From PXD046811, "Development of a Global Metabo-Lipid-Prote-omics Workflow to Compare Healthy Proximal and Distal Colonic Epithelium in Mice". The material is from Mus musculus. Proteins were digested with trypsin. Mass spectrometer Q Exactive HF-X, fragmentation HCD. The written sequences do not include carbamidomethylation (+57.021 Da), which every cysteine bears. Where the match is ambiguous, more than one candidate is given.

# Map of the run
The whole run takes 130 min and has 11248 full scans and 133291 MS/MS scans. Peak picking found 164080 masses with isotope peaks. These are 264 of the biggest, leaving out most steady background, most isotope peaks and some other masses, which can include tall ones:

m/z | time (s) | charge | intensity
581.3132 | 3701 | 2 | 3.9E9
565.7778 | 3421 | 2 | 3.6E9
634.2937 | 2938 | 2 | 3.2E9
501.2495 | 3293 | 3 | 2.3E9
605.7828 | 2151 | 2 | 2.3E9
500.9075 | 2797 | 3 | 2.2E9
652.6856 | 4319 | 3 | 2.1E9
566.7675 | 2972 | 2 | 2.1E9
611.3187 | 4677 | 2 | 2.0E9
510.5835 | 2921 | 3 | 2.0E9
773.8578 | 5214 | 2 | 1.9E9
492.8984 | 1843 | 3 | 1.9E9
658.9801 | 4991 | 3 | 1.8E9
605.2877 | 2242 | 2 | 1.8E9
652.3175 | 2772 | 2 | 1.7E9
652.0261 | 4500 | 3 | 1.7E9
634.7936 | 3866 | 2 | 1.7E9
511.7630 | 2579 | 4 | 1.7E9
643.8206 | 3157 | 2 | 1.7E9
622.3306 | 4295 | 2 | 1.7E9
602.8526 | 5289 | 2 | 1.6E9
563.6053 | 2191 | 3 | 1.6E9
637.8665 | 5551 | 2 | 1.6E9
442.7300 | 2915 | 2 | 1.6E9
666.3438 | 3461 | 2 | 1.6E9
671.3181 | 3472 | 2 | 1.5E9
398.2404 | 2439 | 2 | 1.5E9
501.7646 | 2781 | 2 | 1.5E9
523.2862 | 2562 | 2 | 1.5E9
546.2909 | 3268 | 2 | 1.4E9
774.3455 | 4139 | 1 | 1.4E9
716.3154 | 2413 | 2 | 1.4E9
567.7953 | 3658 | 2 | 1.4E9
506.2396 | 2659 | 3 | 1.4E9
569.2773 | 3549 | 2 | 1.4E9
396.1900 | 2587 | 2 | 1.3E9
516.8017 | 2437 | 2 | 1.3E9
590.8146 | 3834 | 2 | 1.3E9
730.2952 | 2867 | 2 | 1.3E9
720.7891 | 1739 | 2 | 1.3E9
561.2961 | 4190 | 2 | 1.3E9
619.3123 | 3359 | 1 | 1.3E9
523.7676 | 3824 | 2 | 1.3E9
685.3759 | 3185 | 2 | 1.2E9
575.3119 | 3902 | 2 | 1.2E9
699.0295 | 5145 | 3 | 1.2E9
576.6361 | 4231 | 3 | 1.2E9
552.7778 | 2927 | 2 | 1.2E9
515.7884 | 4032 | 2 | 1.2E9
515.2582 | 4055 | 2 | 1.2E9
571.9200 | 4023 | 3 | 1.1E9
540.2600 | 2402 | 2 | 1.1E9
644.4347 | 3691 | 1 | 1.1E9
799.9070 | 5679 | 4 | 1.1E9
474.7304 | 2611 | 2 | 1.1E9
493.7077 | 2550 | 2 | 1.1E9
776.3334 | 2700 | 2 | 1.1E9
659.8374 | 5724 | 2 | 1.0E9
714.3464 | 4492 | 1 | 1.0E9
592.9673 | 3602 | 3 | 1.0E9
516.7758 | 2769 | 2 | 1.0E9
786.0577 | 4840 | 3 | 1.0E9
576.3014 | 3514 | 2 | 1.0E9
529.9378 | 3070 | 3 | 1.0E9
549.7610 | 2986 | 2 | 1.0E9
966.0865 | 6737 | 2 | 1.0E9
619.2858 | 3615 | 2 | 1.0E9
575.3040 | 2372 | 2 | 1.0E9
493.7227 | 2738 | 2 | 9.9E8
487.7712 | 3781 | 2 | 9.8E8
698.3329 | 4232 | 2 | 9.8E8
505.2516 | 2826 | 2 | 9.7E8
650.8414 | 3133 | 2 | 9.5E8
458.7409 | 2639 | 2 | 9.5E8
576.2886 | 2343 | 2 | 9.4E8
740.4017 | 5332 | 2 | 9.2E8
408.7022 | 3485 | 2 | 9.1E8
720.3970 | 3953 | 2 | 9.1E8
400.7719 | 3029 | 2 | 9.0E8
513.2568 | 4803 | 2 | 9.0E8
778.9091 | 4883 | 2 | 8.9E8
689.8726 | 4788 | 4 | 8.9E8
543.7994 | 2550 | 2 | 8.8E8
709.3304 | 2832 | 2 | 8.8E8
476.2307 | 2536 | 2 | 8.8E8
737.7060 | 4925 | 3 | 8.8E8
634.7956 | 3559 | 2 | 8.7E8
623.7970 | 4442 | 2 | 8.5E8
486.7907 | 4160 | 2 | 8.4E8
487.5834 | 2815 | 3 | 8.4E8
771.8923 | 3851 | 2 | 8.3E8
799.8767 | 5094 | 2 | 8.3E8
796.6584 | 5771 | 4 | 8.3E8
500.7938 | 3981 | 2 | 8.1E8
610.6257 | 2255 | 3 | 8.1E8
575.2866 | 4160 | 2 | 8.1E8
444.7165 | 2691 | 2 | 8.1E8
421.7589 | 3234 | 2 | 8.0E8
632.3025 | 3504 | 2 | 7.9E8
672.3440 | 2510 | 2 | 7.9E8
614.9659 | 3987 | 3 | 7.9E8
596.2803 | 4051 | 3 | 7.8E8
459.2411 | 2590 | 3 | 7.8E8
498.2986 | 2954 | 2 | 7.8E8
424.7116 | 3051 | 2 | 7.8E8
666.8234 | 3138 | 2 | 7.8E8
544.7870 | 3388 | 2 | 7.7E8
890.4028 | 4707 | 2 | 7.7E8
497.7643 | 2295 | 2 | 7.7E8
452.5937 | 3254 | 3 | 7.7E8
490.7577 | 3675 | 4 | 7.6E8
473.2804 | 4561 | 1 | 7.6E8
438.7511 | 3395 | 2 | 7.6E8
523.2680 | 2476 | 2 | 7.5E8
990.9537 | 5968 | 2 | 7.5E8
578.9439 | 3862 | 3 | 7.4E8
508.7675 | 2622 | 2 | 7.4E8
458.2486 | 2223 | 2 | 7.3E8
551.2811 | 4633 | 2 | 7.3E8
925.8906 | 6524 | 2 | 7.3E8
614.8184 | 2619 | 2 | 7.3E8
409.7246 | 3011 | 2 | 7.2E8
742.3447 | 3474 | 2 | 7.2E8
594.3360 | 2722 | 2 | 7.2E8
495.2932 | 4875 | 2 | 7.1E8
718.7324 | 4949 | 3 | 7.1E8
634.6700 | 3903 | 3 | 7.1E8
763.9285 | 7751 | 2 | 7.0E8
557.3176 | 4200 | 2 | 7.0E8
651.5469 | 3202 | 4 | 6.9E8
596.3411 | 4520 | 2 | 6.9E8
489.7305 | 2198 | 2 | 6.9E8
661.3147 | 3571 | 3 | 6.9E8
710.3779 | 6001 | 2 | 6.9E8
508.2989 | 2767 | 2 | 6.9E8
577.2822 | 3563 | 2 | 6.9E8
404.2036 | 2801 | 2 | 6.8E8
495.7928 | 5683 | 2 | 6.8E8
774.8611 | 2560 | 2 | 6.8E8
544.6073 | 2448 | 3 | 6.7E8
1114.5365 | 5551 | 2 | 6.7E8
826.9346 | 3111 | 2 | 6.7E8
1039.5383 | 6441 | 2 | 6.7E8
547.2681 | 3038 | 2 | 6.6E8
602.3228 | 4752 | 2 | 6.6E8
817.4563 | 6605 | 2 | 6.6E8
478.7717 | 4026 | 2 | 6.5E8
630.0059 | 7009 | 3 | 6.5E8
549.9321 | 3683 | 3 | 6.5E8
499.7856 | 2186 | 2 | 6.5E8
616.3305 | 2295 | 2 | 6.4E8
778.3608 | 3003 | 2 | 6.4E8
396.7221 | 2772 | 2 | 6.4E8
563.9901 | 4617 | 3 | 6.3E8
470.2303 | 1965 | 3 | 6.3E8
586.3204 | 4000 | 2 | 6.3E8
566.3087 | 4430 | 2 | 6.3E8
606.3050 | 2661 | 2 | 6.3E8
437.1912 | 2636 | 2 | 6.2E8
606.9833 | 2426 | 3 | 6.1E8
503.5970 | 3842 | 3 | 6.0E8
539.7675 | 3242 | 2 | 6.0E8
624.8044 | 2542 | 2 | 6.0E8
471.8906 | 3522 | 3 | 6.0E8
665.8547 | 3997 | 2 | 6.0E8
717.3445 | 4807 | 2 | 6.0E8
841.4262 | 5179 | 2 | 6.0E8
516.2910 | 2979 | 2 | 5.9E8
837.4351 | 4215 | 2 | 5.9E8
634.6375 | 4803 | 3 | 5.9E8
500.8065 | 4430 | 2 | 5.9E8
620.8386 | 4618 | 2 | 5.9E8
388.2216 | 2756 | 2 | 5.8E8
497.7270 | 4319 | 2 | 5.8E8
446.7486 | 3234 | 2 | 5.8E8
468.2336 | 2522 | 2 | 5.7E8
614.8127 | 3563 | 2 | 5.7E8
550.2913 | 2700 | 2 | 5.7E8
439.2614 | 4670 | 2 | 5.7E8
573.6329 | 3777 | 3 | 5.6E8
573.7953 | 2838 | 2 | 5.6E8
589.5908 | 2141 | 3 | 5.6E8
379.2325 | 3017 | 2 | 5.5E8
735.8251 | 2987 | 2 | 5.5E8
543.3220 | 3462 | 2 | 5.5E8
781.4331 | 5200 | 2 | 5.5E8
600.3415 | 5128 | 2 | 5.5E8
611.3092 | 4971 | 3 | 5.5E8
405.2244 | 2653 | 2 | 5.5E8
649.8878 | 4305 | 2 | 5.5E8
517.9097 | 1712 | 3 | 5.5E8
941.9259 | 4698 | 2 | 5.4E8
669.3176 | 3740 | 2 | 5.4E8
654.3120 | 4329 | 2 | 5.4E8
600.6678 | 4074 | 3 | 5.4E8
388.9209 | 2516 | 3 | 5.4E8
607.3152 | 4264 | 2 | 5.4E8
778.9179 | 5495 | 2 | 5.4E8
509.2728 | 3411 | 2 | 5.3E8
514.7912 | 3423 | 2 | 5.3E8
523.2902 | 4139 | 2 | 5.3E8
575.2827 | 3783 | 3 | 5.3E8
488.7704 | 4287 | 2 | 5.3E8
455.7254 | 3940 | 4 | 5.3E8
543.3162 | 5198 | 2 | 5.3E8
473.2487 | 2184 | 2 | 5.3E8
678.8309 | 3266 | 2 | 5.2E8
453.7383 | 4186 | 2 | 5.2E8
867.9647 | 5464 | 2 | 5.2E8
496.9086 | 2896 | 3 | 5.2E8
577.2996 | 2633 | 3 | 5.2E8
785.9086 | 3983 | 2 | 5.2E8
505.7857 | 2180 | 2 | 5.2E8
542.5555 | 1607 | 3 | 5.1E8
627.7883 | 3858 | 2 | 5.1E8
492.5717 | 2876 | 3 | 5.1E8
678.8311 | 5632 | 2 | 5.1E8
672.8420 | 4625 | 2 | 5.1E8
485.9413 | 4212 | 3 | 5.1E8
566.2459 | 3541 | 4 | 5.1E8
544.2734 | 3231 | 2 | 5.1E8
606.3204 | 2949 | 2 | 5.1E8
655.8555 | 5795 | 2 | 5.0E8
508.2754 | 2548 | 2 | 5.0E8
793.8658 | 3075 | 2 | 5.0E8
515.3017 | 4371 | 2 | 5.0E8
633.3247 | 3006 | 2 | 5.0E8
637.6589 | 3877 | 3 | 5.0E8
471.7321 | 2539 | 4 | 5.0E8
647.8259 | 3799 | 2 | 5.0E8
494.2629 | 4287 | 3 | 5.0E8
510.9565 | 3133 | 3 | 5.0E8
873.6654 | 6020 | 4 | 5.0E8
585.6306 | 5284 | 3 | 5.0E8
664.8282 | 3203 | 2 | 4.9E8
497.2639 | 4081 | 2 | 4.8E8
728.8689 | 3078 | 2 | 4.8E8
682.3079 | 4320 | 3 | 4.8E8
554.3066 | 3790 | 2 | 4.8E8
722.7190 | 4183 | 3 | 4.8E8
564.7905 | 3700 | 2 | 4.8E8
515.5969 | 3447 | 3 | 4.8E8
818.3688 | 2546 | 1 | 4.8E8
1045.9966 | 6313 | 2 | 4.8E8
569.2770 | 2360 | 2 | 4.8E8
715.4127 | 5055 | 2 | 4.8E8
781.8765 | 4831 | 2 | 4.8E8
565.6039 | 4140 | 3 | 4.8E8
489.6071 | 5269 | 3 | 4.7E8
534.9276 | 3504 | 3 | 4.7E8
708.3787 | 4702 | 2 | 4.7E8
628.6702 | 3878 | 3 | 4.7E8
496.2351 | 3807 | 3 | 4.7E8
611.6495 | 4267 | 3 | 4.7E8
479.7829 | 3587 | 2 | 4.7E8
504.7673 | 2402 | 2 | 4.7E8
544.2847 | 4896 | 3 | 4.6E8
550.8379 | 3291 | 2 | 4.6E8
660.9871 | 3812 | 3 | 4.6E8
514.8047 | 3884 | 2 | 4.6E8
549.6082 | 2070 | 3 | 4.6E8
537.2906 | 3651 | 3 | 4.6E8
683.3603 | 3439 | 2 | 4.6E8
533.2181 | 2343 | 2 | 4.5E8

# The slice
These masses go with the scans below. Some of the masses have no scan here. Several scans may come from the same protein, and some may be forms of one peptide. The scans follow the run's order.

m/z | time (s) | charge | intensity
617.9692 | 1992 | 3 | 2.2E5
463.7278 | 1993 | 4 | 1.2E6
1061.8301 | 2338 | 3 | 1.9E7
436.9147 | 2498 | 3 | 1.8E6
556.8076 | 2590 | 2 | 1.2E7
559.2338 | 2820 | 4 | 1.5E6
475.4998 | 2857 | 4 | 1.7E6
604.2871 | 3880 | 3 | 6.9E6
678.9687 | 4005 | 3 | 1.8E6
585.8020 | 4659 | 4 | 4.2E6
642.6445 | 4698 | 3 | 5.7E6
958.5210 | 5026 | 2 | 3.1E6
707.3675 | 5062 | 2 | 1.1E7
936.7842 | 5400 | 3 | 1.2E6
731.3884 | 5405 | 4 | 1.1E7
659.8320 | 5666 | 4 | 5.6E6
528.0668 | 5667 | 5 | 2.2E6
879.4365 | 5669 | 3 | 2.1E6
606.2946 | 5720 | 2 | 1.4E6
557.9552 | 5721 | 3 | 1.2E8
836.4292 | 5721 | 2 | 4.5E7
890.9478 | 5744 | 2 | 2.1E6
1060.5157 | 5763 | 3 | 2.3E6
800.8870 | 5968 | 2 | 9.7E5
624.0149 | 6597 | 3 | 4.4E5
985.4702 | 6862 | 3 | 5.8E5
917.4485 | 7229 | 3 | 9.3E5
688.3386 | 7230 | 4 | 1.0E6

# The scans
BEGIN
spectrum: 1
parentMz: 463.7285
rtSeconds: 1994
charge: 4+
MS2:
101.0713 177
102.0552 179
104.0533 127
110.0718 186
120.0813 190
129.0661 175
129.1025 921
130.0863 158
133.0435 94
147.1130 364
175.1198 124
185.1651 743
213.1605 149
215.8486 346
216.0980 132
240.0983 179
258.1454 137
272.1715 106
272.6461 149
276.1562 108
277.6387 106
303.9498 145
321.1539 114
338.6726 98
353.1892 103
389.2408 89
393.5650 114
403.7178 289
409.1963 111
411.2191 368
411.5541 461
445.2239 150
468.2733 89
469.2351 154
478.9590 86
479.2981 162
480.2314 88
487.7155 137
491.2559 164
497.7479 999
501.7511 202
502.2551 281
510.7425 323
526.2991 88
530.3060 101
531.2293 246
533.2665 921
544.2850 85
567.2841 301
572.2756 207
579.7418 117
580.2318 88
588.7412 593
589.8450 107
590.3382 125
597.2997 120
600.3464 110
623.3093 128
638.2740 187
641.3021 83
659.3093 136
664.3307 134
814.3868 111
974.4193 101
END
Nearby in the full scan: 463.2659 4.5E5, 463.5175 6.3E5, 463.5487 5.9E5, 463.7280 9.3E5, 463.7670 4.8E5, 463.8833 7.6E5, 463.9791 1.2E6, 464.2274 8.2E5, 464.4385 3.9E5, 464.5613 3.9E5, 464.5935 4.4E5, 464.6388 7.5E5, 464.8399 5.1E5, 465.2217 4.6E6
Hits:
1. (-17.03)-QVPRLVDSCCQHLEK | almost certain
Source protein: Rho GTPase-activating protein 6 (Arhgap6, O54834)
Peak labels:
101.0713 → immonium Q
102.0552 → immonium E
110.0718 → immonium H
129.1025 → y1-18
130.0863 → y1-17
133.0435 → immonium C(cam)
147.1130 → y1
258.1454 → y2-18
276.1562 → y2
389.2408 → y3
487.7155 → y7(2+)
526.2991 → y4
531.2293 → y8(2+)
579.7418 → y9-18(2+)
580.2318 → y9-17(2+)
588.7412 → y9(2+)
638.2740 → y10(2+)
814.3868 → y6
974.4193 → y7

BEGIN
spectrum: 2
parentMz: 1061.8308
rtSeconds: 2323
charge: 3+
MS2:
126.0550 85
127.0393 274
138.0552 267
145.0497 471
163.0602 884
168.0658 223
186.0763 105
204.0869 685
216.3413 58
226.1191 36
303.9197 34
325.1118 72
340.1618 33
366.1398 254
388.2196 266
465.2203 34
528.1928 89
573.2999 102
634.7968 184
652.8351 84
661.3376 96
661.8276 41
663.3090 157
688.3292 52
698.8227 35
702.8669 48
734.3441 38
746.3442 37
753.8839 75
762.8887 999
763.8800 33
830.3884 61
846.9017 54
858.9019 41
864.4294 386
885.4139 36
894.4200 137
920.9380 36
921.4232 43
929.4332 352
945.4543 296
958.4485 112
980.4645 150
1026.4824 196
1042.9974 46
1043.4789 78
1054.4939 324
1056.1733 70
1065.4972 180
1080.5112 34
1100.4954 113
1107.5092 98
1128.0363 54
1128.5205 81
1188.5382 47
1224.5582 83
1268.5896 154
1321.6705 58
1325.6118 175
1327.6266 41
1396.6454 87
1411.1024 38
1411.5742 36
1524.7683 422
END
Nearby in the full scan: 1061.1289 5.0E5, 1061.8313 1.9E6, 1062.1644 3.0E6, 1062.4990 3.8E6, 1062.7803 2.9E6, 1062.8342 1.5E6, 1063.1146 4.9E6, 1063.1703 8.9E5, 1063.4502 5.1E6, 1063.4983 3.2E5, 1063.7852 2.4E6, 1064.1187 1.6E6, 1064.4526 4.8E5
Hits: no confident match

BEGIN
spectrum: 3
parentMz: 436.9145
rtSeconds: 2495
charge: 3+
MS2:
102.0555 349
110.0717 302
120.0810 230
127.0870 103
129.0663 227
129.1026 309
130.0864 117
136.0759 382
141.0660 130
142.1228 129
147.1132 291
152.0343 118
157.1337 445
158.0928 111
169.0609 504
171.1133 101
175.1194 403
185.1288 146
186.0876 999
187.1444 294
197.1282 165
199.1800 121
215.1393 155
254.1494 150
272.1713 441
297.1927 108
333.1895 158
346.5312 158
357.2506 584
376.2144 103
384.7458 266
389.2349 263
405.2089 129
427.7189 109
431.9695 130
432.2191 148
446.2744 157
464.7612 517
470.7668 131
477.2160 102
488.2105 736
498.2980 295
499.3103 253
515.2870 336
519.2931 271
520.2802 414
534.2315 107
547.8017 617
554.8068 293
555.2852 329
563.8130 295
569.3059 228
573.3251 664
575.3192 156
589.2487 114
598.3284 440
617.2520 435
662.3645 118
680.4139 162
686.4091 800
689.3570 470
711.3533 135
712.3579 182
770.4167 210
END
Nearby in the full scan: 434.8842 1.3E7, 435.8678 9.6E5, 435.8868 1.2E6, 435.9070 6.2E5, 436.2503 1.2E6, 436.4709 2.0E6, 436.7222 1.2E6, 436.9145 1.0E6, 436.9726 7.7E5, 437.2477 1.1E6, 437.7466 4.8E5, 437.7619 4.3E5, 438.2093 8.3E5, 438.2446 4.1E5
Hits:
1. LTGPGLSKGPEPR | almost certain
Source protein: Marginal zone B- and B1-cell-specific protein (Mzb1, Q9D8I1)
Peak labels:
102.0555 → immonium E
158.0928 → y1-17
175.1194 → y1
187.1444 → a2
197.1282 → b2-18
215.1393 → b2
254.1494 → b3-18
272.1713 → y2
333.1895 → y6-18(2+)
346.5312 → y10(3+)
470.7668 → y9(2+)
519.2931 → b11(2+)
547.8017 → y11(2+)
555.2852 → y5
598.3284 → y12(2+)
770.4167 → y7

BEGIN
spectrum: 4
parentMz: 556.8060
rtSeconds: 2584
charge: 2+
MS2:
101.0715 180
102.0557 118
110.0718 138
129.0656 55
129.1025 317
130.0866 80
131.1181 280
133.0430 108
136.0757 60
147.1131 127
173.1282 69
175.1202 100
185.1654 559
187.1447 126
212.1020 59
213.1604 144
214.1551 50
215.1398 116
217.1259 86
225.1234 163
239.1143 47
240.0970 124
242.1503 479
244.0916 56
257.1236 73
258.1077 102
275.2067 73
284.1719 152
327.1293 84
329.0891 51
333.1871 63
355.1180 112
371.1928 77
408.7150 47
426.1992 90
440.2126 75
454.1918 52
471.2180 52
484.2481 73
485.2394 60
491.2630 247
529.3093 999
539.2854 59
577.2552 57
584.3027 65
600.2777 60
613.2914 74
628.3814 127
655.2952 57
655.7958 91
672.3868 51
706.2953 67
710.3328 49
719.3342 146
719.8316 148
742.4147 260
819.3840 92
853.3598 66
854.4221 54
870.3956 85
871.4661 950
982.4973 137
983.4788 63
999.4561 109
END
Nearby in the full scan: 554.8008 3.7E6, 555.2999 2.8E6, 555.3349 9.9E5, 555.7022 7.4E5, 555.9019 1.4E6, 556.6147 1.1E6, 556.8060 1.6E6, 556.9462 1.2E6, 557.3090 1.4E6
Hits:
1. IQENVPVGTR | almost certain
Source protein: Desmocollin-2 (Dsc2, P55292)
Peak labels:
101.0715 → immonium Q
102.0557 → immonium E
175.1202 → y1
214.1551 → a2
225.1234 → b2-17
240.0970 → internal QE-18
242.1503 → b2
244.0916 → internal EN
258.1077 → internal QE
333.1871 → y3
371.1928 → b3
440.2126 → internal ENVP
471.2180 → internal QENV
485.2394 → b4
491.2630 → y9-18(2+)
529.3093 → y5
584.3027 → b5
628.3814 → y6
742.4147 → y7
854.4221 → y8-17
871.4661 → y8
982.4973 → y9-17

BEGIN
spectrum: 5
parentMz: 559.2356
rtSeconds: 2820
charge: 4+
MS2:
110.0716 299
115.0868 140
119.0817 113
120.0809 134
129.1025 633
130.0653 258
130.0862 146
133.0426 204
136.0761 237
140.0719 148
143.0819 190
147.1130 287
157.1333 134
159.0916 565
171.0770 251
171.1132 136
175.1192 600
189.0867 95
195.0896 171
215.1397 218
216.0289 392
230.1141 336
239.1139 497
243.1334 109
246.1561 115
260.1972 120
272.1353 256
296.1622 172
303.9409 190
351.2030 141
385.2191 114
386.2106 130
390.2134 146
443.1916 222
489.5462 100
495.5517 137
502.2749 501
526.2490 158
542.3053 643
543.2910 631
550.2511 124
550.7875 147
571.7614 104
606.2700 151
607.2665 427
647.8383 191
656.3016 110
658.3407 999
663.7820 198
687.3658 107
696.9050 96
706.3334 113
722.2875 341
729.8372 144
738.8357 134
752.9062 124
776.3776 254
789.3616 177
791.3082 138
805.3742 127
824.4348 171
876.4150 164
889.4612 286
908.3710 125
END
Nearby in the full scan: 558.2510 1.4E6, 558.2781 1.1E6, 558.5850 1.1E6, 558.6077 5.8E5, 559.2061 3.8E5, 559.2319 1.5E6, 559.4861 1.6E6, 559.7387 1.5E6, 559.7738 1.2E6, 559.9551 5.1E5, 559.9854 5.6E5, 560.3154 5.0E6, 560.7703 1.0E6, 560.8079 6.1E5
Hits:
1. THTGEKPYHCDWDGCGWK | almost certain
Source protein: Krueppel-like factor 4 (Klf4, Q60793)
Peak labels:
110.0716 → immonium H
129.1025 → y1-18
130.0862 → y1-17
133.0426 → immonium C(cam)
136.0761 → immonium Y
147.1130 → y1
159.0916 → immonium W
239.1139 → b2
390.2134 → y3
526.2490 → b9(2+)
550.2511 → y4
606.2700 → b10(2+)
607.2665 → y5
663.7820 → b11(2+)
722.2875 → y6
908.3710 → y7

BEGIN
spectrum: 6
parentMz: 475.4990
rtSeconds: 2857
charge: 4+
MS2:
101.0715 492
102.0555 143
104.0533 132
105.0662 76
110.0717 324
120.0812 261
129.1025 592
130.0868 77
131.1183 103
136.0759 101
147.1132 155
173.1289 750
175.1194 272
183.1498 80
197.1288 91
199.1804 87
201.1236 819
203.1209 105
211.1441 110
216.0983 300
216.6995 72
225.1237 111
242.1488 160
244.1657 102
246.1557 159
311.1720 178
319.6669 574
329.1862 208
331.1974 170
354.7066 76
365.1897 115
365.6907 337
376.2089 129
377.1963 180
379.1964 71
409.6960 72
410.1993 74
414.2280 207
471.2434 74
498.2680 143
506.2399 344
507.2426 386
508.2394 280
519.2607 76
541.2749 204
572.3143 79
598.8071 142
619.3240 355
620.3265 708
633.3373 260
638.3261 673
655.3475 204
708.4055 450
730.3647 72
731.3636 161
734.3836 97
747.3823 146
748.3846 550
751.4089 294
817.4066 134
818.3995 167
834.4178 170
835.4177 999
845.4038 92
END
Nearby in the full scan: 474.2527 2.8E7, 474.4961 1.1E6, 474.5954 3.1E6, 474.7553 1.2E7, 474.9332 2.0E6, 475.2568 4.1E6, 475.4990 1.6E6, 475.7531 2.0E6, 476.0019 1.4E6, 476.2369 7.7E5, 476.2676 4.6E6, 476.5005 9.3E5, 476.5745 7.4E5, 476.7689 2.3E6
Hits:
1. KKFEESIHDVAFHPSK | highly likely
Source protein: Striatin (Strn, O55106)
Peak labels:
102.0555 → immonium E
110.0717 → immonium H
120.0812 → immonium F
129.1025 → b2(2+)
130.0868 → y1-17
147.1132 → y1
331.1974 → y3
471.2434 → prec-17(4+)
519.2607 → y9(2+)
598.8071 → b10-17(2+)
619.3240 → y11(2+)
731.3636 → b6-18

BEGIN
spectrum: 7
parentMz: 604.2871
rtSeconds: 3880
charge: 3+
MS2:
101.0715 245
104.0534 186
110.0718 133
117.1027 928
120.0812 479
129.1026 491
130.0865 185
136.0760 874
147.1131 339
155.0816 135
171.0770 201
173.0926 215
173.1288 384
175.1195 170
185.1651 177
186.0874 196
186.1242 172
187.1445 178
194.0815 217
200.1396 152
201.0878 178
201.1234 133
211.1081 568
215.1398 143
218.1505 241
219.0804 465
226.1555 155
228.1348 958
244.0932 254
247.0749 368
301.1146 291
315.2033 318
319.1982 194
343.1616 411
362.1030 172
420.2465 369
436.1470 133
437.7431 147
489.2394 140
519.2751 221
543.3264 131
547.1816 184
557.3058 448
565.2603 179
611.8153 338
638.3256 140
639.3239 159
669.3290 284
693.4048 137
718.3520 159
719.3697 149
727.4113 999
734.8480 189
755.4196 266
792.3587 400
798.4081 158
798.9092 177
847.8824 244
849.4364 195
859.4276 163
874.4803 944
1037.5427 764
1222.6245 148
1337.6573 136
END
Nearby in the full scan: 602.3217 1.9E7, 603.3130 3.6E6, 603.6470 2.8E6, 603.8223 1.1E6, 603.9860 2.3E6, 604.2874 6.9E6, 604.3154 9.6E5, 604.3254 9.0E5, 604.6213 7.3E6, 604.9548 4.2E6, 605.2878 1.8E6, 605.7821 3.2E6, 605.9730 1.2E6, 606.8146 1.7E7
Hits:
1. VQDMDGQYFGLHTTAK | almost certain
Source protein: Desmocollin-2 (Dsc2, P55292)
Peak labels:
101.0715 → immonium Q
104.0534 → immonium M
110.0718 → immonium H
120.0812 → immonium F
129.1026 → y1-18
130.0865 → y1-17
136.0760 → immonium Y
147.1131 → y1
155.0816 → internal TA-18
173.0926 → internal TA
186.0874 → internal GQ
200.1396 → a2
201.1234 → y2-17
211.1081 → b2-17
218.1505 → y2
219.0804 → internal DM-28
228.1348 → b2
244.0932 → internal QD
247.0749 → internal DM
301.1146 → internal DGQ
319.1982 → y3
343.1616 → b3
362.1030 → internal DMD
420.2465 → y4
437.7431 → y8(2+)
519.2751 → y9(2+)
557.3058 → y5
611.8153 → y11(2+)
669.3290 → y12(2+)
727.4113 → y7
734.8480 → y13(2+)
792.3587 → y14(2+)
847.8824 → y15-17(2+)
874.4803 → y8
1037.5427 → y9
1222.6245 → y11
1337.6573 → y12

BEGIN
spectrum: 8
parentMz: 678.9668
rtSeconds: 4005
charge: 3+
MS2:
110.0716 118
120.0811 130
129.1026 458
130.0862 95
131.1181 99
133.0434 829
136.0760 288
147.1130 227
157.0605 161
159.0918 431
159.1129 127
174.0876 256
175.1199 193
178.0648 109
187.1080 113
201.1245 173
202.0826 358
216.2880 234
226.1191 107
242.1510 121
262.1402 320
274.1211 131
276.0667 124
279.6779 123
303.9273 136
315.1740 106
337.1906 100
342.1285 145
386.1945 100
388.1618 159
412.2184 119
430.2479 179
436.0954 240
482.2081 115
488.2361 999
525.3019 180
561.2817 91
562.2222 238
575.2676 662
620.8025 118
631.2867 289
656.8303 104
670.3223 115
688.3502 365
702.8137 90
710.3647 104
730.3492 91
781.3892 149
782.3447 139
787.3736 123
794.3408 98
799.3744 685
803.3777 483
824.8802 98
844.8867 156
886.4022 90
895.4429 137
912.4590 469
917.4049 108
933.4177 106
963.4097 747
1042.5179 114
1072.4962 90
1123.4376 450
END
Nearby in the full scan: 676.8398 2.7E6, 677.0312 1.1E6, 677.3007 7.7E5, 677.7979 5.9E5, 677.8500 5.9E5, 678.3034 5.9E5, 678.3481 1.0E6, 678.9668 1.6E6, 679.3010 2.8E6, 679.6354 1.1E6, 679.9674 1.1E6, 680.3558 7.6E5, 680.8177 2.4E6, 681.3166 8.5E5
Hits:
1. NSWKDPALCCDLSPEDK | almost certain
Source protein: Extracellular matrix protein 1 (Ecm1, Q61508)
Peak labels:
129.1026 → y1-18
130.0862 → y1-17
133.0434 → immonium C(cam)
147.1130 → y1
159.0918 → immonium W
174.0876 → a2
201.1245 → internal LS
202.0826 → b2
262.1402 → y2
274.1211 → internal SW
276.0667 → internal CD
342.1285 → internal PED
388.1618 → b3
412.2184 → internal KDPA
436.0954 → internal CCD
482.2081 → y8(2+)
488.2361 → y4
562.2222 → y9(2+)
575.2676 → y5
631.2867 → b5
688.3502 → y6
702.8137 → y12(2+)
782.3447 → b7-17
799.3744 → b7
803.3777 → y7
912.4590 → b8
917.4049 → y15(2+)
963.4097 → y8
1072.4962 → b9
1123.4376 → y9

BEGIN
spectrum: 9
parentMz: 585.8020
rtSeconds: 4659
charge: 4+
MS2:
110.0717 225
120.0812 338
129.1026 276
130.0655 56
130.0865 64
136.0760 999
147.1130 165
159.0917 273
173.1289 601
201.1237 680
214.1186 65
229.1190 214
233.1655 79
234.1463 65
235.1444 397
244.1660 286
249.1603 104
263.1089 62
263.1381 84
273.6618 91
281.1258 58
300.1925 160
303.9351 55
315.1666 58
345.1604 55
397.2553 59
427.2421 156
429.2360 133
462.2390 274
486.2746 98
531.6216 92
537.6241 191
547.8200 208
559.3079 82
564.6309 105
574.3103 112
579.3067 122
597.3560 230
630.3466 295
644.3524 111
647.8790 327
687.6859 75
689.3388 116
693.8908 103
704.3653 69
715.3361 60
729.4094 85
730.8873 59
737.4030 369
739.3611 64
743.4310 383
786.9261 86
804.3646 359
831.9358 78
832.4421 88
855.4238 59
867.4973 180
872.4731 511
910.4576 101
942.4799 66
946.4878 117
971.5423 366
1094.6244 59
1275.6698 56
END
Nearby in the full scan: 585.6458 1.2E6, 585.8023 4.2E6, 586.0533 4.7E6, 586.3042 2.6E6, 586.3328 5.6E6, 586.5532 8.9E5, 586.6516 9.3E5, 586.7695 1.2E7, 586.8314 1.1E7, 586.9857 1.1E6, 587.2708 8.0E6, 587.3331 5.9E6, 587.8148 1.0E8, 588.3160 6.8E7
Hits:
1. VYWGTATTGKPHVAYFVPMSK | highly likely
Source protein: Tyrosine--tRNA ligase, cytoplasmic (Yars1, Q91WQ3)
Peak labels:
110.0717 → immonium H
120.0812 → immonium F
129.1026 → y1-18
130.0865 → y1-17
136.0760 → immonium Y
147.1130 → y1
159.0917 → immonium W
234.1463 → y2
235.1444 → a2
263.1381 → b2
462.2390 → y4
730.8873 → y13(2+)
831.9358 → y15(2+)
832.4421 → y15(2+) isotope
942.4799 → y8
946.4878 → y18(2+)
1275.6698 → y11
Probably co-isolated: SLVEIADTVPK, 2+, precursor 586.33. Ions: b2 201.1237, y2 244.1660, b3 300.1925, b4 429.2360, y5 559.3079, y6 630.3466, y7 743.4310, y8 872.4731, y9 971.5423

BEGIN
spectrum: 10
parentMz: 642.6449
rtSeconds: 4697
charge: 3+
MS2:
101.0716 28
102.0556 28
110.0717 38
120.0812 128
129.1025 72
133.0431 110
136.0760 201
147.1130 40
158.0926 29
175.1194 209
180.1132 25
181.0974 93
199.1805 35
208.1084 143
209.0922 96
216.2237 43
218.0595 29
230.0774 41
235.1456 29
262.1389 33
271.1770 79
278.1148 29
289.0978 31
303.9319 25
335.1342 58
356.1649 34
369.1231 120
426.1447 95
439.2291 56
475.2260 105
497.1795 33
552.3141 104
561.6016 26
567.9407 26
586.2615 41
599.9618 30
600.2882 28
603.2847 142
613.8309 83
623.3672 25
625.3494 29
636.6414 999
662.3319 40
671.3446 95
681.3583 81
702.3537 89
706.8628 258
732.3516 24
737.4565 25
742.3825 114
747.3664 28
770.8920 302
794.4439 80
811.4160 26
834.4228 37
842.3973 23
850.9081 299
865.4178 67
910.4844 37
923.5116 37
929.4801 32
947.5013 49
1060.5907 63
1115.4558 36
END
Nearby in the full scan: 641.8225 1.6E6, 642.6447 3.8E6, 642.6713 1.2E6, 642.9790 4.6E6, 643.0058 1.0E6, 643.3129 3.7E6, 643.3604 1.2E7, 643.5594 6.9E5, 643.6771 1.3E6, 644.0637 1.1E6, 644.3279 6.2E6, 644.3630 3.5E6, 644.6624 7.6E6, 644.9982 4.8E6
Hits:
1. QPCGAADRFELELTYR | almost certain
Source protein: Aminopeptidase B (Rnpep, Q8VCT3)
Peak labels:
101.0716 → a1
102.0556 → immonium E
120.0812 → immonium F
133.0431 → immonium C(cam)
136.0760 → immonium Y
158.0926 → y1-17
175.1194 → y1
208.1084 → b2-18
209.0922 → b2-17
218.0595 → internal CG
289.0978 → internal CGA
369.1231 → b3-17
426.1447 → b4-17
439.2291 → y3
497.1795 → b5-17
552.3141 → y4
599.9618 → y15(3+)
613.8309 → y9(2+)
636.6414 → prec-18(3+)
671.3446 → y10(2+)
681.3583 → y5
706.8628 → y11(2+)
742.3825 → y12(2+)
770.8920 → y13(2+)
794.4439 → y6
842.3973 → y14-17(2+)
850.9081 → y14(2+)
1115.4558 → b10-17

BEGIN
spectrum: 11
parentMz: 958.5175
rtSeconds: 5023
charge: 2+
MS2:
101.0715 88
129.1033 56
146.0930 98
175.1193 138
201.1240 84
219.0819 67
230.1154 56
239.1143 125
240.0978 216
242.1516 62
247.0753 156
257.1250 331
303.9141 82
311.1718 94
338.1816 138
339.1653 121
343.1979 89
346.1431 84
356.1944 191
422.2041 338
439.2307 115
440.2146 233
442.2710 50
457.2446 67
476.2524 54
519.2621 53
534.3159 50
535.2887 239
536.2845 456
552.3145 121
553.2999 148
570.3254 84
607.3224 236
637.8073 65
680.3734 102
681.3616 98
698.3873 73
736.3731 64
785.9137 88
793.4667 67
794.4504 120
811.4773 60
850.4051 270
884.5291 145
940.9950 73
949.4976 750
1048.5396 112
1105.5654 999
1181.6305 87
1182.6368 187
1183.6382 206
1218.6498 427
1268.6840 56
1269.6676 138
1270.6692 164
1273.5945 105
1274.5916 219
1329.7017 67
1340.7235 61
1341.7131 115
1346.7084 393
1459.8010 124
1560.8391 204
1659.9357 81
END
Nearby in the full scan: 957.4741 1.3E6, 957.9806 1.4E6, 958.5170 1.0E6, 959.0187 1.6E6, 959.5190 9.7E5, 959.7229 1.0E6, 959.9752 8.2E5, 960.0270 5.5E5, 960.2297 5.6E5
Hits:
1. QQVTLQIGVVNEAPYTR | almost certain
Source protein: Desmocollin-2 (Dsc2, P55292)
Peak labels:
101.0715 → a1
175.1193 → y1
201.1240 → internal VT
239.1143 → b2-18
240.0978 → b2-17
242.1516 → internal LQ
257.1250 → b2
338.1816 → b3-18
339.1653 → b3-17
343.1979 → internal TLQ
356.1944 → b3
422.2041 → y3-17
439.2307 → y3
440.2146 → b4-17
457.2446 → b4
519.2621 → y4-17
536.2845 → y4
552.3145 → b5-18
553.2999 → b5-17
570.3254 → b5
607.3224 → y5
680.3734 → b6-18
681.3616 → b6-17
698.3873 → b6
736.3731 → y6
793.4667 → b7-18
794.4504 → b7-17
811.4773 → b7
850.4051 → y7
1048.5396 → y9
1105.5654 → y10
1218.6498 → y11
1346.7084 → y12
1459.8010 → y13
1560.8391 → y14

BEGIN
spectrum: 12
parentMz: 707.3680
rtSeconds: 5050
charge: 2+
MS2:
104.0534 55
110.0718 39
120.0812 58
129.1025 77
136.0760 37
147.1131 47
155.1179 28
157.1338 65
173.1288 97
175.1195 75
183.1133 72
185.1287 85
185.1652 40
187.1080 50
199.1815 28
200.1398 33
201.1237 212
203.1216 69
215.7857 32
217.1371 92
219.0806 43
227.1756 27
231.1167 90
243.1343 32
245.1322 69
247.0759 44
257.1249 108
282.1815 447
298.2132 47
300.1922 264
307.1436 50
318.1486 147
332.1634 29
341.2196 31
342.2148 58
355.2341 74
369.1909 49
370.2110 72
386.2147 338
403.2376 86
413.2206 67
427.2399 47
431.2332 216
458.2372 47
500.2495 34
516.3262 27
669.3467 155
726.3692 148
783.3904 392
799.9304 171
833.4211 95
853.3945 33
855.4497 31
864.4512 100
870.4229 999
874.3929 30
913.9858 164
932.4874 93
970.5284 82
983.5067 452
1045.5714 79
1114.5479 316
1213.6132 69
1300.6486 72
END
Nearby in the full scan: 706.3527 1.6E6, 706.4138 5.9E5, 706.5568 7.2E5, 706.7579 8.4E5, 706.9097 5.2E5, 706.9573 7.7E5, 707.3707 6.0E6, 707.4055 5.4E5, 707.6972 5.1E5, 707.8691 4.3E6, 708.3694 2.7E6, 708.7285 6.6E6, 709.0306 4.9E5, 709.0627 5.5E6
Hits:
1. ISVMISGGPWPNR | almost certain
Source protein: Marginal zone B- and B1-cell-specific protein (Mzb1, Q9D8I1)
Peak labels:
104.0534 → immonium M
173.1288 → a2
175.1195 → y1
183.1133 → b2-18
187.1080 → internal SV
201.1237 → b2
203.1216 → internal VM-28
217.1371 → internal MI-28
231.1167 → internal VM
245.1322 → internal MI
282.1815 → b3-18
300.1922 → b3
318.1486 → internal SVM
332.1634 → internal MIS
369.1909 → y3-17
386.2147 → y3
403.2376 → a4
413.2206 → b4-18
431.2332 → b4
669.3467 → y5
726.3692 → y6
783.3904 → y7
853.3945 → y8-17
870.4229 → y8
983.5067 → y9
1114.5479 → y10
1213.6132 → y11
1300.6486 → y12
Probably co-isolated: AANILVGENLICK, 2+, precursor 707.90. Ions: y1 147.1131, b3 257.1249, y2 307.1436, b4 370.2110, y7 833.4211, y8 932.4874, y9 1045.5714

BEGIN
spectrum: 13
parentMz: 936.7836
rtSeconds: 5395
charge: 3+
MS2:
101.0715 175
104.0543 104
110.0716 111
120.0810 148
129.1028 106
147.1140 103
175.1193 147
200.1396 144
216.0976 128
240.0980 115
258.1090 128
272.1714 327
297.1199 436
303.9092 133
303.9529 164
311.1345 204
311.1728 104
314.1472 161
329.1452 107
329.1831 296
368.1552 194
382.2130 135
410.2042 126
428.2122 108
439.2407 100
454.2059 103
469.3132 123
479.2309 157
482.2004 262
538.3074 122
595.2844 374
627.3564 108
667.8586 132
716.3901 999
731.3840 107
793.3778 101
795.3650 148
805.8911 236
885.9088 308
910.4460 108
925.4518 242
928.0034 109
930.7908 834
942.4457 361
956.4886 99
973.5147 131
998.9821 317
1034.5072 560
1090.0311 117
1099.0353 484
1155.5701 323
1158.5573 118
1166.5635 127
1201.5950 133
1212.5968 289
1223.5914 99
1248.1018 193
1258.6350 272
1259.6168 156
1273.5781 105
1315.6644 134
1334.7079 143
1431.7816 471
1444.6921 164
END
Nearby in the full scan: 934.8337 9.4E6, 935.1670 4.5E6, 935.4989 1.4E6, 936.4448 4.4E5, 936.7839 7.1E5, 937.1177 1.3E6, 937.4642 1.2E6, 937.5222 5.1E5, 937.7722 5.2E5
Hits:
1. QGQANLEALLCGGTHGPCSQEILAQR | highly likely
Source protein: Marginal zone B- and B1-cell-specific protein (Mzb1, Q9D8I1)
Peak labels:
101.0715 → a1
110.0716 → immonium H
175.1193 → y1
216.0976 → internal SQ
240.0980 → internal QE-18
258.1090 → internal QE
297.1199 → b3-17
314.1472 → b3
368.1552 → b4-17
428.2122 → internal ANLE
482.2004 → b5-17
595.2844 → b6-17
795.3650 → b8-17
805.8911 → y15(2+)
885.9088 → y16(2+)
930.7908 → prec-18(3+)
942.4457 → y17(2+)
998.9821 → y18(2+)
1034.5072 → y19(2+)
1090.0311 → y20-18(2+)
1099.0353 → y20(2+)
1155.5701 → y21(2+)
1201.5950 → y10
1212.5968 → y22(2+)
1248.1018 → y23(2+)
1258.6350 → y11

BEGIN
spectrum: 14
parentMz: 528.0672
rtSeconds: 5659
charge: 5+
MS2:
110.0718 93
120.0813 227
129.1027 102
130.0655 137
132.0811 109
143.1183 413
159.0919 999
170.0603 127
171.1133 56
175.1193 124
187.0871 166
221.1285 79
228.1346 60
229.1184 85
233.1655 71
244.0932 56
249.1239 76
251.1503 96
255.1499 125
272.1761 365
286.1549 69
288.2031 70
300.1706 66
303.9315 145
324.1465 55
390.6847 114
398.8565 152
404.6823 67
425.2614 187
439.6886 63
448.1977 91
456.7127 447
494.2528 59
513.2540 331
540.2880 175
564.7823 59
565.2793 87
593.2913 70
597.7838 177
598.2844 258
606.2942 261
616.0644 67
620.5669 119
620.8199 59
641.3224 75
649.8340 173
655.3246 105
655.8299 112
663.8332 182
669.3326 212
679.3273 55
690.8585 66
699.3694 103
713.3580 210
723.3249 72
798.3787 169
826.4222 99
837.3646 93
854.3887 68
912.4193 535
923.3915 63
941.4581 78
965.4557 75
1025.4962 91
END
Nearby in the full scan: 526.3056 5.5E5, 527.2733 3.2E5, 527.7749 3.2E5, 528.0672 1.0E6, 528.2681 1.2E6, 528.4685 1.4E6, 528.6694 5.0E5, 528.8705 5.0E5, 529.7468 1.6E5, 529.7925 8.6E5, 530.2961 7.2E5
Hits:
1. GIWHNDNKTFLVWINEEDHLR | almost certain
Source protein: Creatine kinase B-type (Ckb, Q04447)
Peak labels:
110.0718 → immonium H
120.0813 → immonium F
143.1183 → a2
159.0919 → immonium W
171.1133 → b2
175.1193 → y1
221.1285 → internal TF-28
228.1346 → internal IN
244.0932 → internal NE
249.1239 → internal TF
251.1503 → internal HL
272.1761 → internal IW-28
286.1549 → internal VW
288.2031 → y2
300.1706 → internal IW
324.1465 → internal WH
390.6847 → y6-18(2+)
425.2614 → y3
448.1977 → y7-17(2+)
456.7127 → y7(2+)
494.2528 → b4
513.2540 → y8(2+)
540.2880 → y4
597.7838 → y9-17(2+)
598.2844 → b10-18(2+)
606.2942 → y9(2+)
655.3246 → b11-17(2+)
655.8299 → y10(2+)
663.8332 → b11(2+)
669.3326 → y5
723.3249 → b6
798.3787 → y6
837.3646 → b7
912.4193 → y7
965.4557 → b8
1025.4962 → y8

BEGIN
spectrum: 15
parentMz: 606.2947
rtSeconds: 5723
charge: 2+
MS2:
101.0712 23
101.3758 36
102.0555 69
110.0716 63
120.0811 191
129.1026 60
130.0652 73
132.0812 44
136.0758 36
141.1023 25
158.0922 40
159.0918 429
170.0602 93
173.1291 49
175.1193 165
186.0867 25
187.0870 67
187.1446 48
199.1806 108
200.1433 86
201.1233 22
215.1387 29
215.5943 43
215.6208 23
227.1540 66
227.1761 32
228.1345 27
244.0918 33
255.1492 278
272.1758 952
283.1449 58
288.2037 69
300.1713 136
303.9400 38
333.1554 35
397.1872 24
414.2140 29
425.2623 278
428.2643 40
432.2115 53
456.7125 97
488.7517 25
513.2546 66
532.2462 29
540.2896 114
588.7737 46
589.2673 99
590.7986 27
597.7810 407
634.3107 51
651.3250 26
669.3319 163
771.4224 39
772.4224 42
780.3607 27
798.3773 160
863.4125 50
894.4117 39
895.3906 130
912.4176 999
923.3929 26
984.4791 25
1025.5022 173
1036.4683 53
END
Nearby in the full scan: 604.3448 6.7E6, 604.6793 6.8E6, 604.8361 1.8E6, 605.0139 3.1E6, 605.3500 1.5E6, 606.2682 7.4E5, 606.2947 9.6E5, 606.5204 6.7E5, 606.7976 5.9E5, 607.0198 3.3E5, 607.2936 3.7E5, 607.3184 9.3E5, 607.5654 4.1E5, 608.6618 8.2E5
Against scan 14, the neutral mass is about 1424.72 Da lighter. Shared peaks include scan 14's y3, y4, y5, y6, y7, y7(2+), y8 and y8(2+).
Hits:
1. WINEEDHLR | almost certain
Source protein: Creatine kinase B-type (Ckb, Q04447)
Peak labels:
102.0555 → immonium E
110.0716 → immonium H
158.0922 → y1-17
159.0918 → immonium W
175.1193 → y1
228.1345 → internal IN
244.0918 → internal NE
272.1758 → a2
288.2037 → y2
300.1713 → b2
397.1872 → b3-17
414.2140 → b3
425.2623 → y3
456.7125 → y7(2+)
513.2546 → y8(2+)
540.2896 → y4
597.7810 → prec-17(2+)
651.3250 → y5-18
669.3319 → y5
780.3607 → y6-18
798.3773 → y6
894.4117 → y7-18
895.3906 → y7-17
912.4176 → y7
1025.5022 → y8

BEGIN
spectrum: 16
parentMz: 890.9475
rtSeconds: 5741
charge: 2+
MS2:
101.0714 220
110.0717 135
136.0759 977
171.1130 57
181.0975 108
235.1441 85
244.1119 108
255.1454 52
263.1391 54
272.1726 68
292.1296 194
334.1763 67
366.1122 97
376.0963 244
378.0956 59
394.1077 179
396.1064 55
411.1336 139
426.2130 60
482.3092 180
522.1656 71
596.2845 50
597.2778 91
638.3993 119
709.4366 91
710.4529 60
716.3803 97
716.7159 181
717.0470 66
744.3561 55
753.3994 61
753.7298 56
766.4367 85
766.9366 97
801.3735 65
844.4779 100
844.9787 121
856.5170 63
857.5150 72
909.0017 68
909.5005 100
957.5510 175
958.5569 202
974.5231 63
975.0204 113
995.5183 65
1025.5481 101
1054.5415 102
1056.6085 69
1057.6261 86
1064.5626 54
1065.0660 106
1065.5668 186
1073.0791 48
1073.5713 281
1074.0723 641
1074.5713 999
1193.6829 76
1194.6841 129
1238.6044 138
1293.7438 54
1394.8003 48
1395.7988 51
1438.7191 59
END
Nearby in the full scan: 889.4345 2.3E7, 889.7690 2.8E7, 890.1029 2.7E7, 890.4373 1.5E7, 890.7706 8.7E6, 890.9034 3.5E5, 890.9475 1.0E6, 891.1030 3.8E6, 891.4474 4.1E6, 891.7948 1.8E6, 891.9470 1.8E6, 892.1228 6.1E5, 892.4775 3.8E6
Hits:
1. GWVTVNEDSGSITIFR | highly likely
Source protein: Desmocollin-2 (Dsc2, P55292)
Peak labels:
244.1119 → b2
426.2130 → b4-18
995.5183 → y9
1238.6044 → y11
1438.7191 → y13

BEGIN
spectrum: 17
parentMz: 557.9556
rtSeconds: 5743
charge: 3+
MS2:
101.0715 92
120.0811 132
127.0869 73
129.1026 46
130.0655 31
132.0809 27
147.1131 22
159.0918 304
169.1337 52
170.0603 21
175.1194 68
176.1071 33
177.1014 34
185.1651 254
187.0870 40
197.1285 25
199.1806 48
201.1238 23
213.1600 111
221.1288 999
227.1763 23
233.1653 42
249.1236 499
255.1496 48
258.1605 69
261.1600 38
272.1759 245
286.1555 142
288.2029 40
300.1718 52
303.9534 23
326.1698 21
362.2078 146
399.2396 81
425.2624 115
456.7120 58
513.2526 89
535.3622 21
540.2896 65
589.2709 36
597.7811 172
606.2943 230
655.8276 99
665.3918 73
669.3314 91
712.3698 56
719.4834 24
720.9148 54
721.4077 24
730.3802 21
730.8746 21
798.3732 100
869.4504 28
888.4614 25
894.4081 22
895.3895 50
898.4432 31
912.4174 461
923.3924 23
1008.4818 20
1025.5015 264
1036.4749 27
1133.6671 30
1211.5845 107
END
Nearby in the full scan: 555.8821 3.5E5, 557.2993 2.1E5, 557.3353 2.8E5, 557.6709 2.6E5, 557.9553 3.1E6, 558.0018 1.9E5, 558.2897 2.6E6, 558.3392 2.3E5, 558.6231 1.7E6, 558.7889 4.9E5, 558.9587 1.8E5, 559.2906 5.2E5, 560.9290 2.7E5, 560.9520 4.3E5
Relative to scan 15, the neutral mass is about 460.27 Da heavier. The two peak together, so the shorter may have broken off the longer in the ion source. Shared peaks include that scan's y3, y4, y5, y6, y7, y7(2+), y8 and y8(2+).
Hits:
1. TFLVWINEEDHLR | almost certain
Source protein: Creatine kinase B-type (Ckb, Q04447)
Peak labels:
120.0811 → immonium F
159.0918 → immonium W
175.1194 → y1
185.1651 → internal LV-28
213.1600 → internal LV
221.1288 → a2
233.1653 → internal FL-28
249.1236 → b2
258.1605 → internal VW-28
261.1600 → internal FL
272.1759 → internal WI-28
286.1555 → internal VW
288.2029 → y2
300.1718 → internal WI
362.2078 → b3
399.2396 → internal LVW
425.2624 → y3
456.7120 → y7(2+)
513.2526 → y8(2+)
540.2896 → y4
597.7811 → y9-17(2+)
606.2943 → y9(2+)
655.8276 → y10(2+)
669.3314 → y5
712.3698 → y11(2+)
798.3732 → y6
894.4081 → y7-18
895.3895 → y7-17
912.4174 → y7
1008.4818 → y8-17
1025.5015 → y8
1211.5845 → y9

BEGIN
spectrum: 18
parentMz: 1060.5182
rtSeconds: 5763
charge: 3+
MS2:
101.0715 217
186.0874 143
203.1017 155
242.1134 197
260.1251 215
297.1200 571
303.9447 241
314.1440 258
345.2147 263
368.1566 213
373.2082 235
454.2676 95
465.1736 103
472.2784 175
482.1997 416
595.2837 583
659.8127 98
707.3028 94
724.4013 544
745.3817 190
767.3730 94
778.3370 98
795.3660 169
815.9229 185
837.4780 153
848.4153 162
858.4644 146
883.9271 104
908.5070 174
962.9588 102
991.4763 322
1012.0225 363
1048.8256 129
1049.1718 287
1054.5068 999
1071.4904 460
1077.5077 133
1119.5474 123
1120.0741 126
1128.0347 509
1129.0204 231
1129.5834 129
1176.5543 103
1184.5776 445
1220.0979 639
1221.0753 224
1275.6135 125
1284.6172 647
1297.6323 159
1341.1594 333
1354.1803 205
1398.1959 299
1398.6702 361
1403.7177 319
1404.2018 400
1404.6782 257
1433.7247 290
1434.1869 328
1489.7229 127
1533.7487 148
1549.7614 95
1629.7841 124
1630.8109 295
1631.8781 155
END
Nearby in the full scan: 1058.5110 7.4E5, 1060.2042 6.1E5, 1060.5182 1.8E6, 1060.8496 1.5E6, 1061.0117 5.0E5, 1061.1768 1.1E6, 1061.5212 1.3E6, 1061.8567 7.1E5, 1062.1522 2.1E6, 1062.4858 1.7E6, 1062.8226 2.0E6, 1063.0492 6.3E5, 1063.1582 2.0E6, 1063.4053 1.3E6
Relative to scan 13, this peptide measures about 371.20 Da heavier. The peaks in common include scan 13's b3. Moved by the same mass, divided by the ion's charge: scan 13's y15(2+) to 991.4763 (y18(2+) here), y16(2+) to 1071.4904 (y19(2+) here), y17(2+) to 1128.0347 (y20(2+) here), y18(2+) to 1184.5776 (y21(2+) here), y19(2+) to 1220.0979 (y22(2+) here).
Hits:
1. QGQANLEALLCGGTHGPCSQEILAQREEL | almost certain
Source protein: Marginal zone B- and B1-cell-specific protein (Mzb1, Q9D8I1)
Peak labels:
101.0715 → a1
186.0874 → b2
297.1200 → b3-17
314.1440 → b3
368.1566 → b4-17
482.1997 → b5-17
595.2837 → b6-17
745.3817 → y6
767.3730 → b15-17(2+)
795.3660 → b8-17
858.4644 → y7
883.9271 → y15(2+)
962.9588 → y17(2+)
991.4763 → y18(2+)
1054.5068 → prec-18(3+)
1071.4904 → y19(2+)
1128.0347 → y20(2+)
1184.5776 → y21(2+)
1220.0979 → y22(2+)
1275.6135 → y23-18(2+)
1284.6172 → y23(2+)
1341.1594 → y24(2+)
1398.1959 → y25(2+)
1629.7841 → y14

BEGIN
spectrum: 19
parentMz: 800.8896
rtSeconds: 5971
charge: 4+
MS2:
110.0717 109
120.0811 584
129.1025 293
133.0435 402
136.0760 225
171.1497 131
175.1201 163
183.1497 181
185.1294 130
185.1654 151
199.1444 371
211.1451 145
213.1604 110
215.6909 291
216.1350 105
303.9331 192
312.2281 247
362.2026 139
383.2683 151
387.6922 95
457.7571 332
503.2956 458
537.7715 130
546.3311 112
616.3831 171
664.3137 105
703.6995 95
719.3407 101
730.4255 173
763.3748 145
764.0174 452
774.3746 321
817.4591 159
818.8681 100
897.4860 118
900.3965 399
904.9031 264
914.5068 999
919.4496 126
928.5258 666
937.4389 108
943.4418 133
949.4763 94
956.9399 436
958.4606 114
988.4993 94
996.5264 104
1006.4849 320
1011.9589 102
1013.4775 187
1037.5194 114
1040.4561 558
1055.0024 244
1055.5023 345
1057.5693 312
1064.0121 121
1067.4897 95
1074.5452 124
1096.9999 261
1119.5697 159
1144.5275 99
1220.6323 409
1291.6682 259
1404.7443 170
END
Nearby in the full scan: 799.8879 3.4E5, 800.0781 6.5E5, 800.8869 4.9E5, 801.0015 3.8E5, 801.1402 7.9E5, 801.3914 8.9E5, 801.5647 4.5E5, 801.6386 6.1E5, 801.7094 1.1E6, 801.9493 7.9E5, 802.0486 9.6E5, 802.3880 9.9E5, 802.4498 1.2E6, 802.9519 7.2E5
Hits:
1. SKNYEFMW(+31.99)NPHLGYILTCPSNLGTGLR | less likely
Source protein: Creatine kinase B-type (Ckb, Q04447), if the peptide is right
Peak labels:
110.0717 → immonium H
120.0811 → immonium F
133.0435 → immonium C(cam)
136.0760 → immonium Y
175.1201 → y1
216.1350 → b2
457.7571 → y9(2+)
503.2956 → y5
537.7715 → y10(2+)
616.3831 → y6
730.4255 → y7
817.4591 → y8
818.8681 → b13(2+)
897.4860 → y9-17
900.3965 → b7
914.5068 → y9
956.9399 → b15(2+)
1013.4775 → b16(2+)
1055.0024 → b17-18(2+)
1055.5023 → b17-17(2+)
1064.0121 → b17(2+)
1074.5452 → y10

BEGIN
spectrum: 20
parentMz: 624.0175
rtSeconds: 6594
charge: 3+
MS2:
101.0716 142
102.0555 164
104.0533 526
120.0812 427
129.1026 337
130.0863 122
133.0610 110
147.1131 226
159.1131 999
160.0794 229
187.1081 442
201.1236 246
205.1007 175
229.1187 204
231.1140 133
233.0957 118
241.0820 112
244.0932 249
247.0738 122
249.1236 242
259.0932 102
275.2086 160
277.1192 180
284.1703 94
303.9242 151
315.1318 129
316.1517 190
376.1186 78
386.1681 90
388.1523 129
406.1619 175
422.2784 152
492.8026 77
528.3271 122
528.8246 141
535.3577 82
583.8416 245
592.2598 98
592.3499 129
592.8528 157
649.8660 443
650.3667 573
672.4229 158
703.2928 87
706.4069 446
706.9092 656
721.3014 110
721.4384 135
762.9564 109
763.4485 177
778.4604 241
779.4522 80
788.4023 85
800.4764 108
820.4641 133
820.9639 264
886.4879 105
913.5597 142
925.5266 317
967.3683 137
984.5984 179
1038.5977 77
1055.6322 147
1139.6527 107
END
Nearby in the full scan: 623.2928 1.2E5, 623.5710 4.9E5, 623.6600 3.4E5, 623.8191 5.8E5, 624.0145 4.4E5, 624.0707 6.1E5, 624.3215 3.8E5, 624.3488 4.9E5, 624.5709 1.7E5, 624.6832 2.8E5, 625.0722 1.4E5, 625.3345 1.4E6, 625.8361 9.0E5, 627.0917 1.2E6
Hits:
1. MTSLNLATIFGPNLLHK | almost certain
Source protein: Rho GTPase-activating protein 6 (Arhgap6, O54834)
Peak labels:
104.0533 → immonium M
120.0812 → immonium F
129.1026 → y1-18
130.0863 → y1-17
147.1131 → y1
205.1007 → a2
233.0957 → b2
284.1703 → y2
721.4384 → y6
778.4604 → y7
925.5266 → y8
1038.5977 → y9
1139.6527 → y10
Probably co-isolated: SVEFEEMDILDQAALQHLFKK, 4+, precursor 623.57. Ions: b2 187.1081, y2 275.2086, b3 316.1517, y3 422.2784, y4 535.3577, b5 592.2598, y5 672.4229, b6 721.3014, y6 800.4764, y7 913.5597, b8 967.3683, y8 984.5984, y9 1055.6322

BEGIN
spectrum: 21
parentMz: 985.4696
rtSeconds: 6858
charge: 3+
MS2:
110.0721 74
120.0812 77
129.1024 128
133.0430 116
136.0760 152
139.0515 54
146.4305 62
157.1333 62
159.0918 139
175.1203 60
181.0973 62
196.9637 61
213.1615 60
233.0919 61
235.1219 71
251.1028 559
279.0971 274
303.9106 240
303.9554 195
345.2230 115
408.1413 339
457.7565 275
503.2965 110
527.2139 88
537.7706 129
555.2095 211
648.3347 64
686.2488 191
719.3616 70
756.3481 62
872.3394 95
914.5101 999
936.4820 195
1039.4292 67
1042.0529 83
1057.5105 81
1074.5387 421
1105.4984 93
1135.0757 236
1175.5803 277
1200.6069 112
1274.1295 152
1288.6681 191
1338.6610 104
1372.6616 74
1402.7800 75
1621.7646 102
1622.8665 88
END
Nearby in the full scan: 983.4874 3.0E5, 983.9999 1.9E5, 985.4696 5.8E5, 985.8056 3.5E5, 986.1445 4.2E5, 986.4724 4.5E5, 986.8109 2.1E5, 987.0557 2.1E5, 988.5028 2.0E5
Hits:
1. N(+0.98)YEFMWNPHLGYILTCPSNLGTGLR | almost certain
Source protein: Creatine kinase B-type (Ckb, Q04447)
Peak labels:
110.0721 → immonium H
120.0812 → immonium F
133.0430 → immonium C(cam)
136.0760 → immonium Y
159.0918 → immonium W
175.1203 → y1
251.1028 → a2
279.0971 → b2
345.2230 → y3
408.1413 → b3
457.7565 → y9(2+)
503.2965 → y5
527.2139 → a4
537.7706 → y10(2+)
555.2095 → b4
686.2488 → b5
872.3394 → b6
914.5101 → y9
936.4820 → y17(2+)
1042.0529 → y19(2+)
1057.5105 → y10-17
1074.5387 → y10
1135.0757 → y20(2+)
1175.5803 → y11
1200.6069 → y21(2+)
1274.1295 → y22(2+)
1288.6681 → y12
1338.6610 → y23(2+)

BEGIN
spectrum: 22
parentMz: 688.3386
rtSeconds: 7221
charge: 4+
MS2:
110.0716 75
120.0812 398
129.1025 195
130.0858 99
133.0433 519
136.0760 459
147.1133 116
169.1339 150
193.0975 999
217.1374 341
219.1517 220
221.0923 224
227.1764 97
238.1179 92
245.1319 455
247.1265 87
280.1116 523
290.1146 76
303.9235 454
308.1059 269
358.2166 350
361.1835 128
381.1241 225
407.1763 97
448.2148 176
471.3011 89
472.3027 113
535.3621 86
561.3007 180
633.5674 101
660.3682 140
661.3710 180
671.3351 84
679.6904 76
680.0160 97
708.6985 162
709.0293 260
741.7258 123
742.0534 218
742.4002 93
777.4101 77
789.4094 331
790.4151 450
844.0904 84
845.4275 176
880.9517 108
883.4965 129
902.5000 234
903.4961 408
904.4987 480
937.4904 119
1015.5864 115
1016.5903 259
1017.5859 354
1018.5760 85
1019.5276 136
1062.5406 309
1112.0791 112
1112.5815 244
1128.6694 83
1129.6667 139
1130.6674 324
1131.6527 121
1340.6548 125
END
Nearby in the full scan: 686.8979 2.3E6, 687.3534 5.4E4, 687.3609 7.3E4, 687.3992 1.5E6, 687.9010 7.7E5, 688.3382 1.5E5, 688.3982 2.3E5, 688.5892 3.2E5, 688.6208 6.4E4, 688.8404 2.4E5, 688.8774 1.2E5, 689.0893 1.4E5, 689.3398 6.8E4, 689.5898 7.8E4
Hits:
1. GYCFVSYLAHLVGDQDQFDKFLK | almost certain
Source protein: Aminopeptidase B (Rnpep, Q8VCT3)
Peak labels:
110.0716 → immonium H
120.0812 → immonium F
129.1025 → y1-18
130.0858 → y1-17
133.0433 → immonium C(cam)
136.0760 → immonium Y
147.1133 → y1
193.0975 → a2
221.0923 → b2
381.1241 → b3
407.1763 → internal CFV
535.3621 → y4
679.6904 → y17(3+)
708.6985 → y18(3+)
709.0293 → y18(3+) isotope
741.7258 → y19(3+)
742.0534 → y19(3+) isotope
844.0904 → y21(3+)
845.4275 → y14(2+)
880.9517 → y15(2+)
937.4904 → y16(2+)
1062.5406 → y18(2+)
1112.0791 → y19(2+)
1112.5815 → y19(2+) isotope
1340.6548 → y11
Probably co-isolated: LMLLLEVISGER, 2+, precursor 686.90. Ions: b2 245.1319, b3 358.2166, y3 361.1835, y4 448.2148, b4 471.3011, y5 561.3007, y6 660.3682, y7 789.4094, y8 902.5000, y9 1015.5864, y10 1128.6694

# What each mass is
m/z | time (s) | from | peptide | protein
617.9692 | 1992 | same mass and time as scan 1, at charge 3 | (-17.03)-QVPRLVDSCCQHLEK | Arhgap6
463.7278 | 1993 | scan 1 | (-17.03)-QVPRLVDSCCQHLEK | Arhgap6
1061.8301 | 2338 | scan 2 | unknown | -
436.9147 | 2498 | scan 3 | LTGPGLSKGPEPR | Mzb1
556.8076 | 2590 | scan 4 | IQENVPVGTR | Dsc2
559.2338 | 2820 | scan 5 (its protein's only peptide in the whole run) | THTGEKPYHCDWDGCGWK | Klf4 (rests on one peptide)
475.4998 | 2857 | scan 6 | KKFEESIHDVAFHPSK | Strn
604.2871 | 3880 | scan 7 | VQDMDGQYFGLHTTAK | Dsc2
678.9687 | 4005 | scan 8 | NSWKDPALCCDLSPEDK | Ecm1
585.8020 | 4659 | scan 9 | VYWGTATTGKPHVAYFVPMSK | Yars1
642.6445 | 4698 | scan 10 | QPCGAADRFELELTYR | Rnpep
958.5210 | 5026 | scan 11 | QQVTLQIGVVNEAPYTR | Dsc2
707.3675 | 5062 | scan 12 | ISVMISGGPWPNR | Mzb1
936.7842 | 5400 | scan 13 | QGQANLEALLCGGTHGPCSQEILAQR | Mzb1
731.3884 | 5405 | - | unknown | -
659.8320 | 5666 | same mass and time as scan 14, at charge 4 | GIWHNDNKTFLVWINEEDHLR | Ckb
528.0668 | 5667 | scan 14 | GIWHNDNKTFLVWINEEDHLR | Ckb
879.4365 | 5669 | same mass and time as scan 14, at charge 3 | GIWHNDNKTFLVWINEEDHLR | Ckb
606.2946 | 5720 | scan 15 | WINEEDHLR | Ckb
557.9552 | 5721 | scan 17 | TFLVWINEEDHLR | Ckb
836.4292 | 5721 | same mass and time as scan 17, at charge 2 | TFLVWINEEDHLR | Ckb
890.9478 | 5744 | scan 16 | GWVTVNEDSGSITIFR | Dsc2
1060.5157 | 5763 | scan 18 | QGQANLEALLCGGTHGPCSQEILAQREEL | Mzb1
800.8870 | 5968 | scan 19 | SKNYEFMW(+31.99)NPHLGYILTCPSNLGTGLR (only a guess) | Ckb, if the peptide is right
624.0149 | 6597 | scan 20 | MTSLNLATIFGPNLLHK | Arhgap6
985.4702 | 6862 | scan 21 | N(+0.98)YEFMWNPHLGYILTCPSNLGTGLR | Ckb
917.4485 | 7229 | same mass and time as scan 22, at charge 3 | GYCFVSYLAHLVGDQDQFDKFLK | Rnpep
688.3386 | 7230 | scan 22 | GYCFVSYLAHLVGDQDQFDKFLK | Rnpep

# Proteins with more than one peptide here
- Scans 1 and 20: 2 peptides of Rho GTPase-activating protein 6 (Arhgap6, O54834). These scans cover residues 411-425 and 551-567 of its 987 residues.
- Scans 3, 12, 13 and 18: 4 peptides of Marginal zone B- and B1-cell-specific protein (Mzb1, Q9D8I1). These scans cover residues 112-137 and 160-188 of its 188 residues.
- Scans 4, 7, 11 and 16: 4 peptides of Desmocollin-2 (Dsc2, P55292). These scans cover residues 325-340, 429-445, 480-489 and 516-531 of its 902 residues.
- Scans 10 and 22: 2 peptides of Aminopeptidase B (Rnpep, Q8VCT3). These scans cover residues 128-143 and 417-439 of its 650 residues.
- Scans 14, 15, 17 and 21: 4 peptides of Creatine kinase B-type (Ckb, Q04447). These scans cover residues 216-236 and 268-292 of its 381 residues. Scan 19 may belong here too.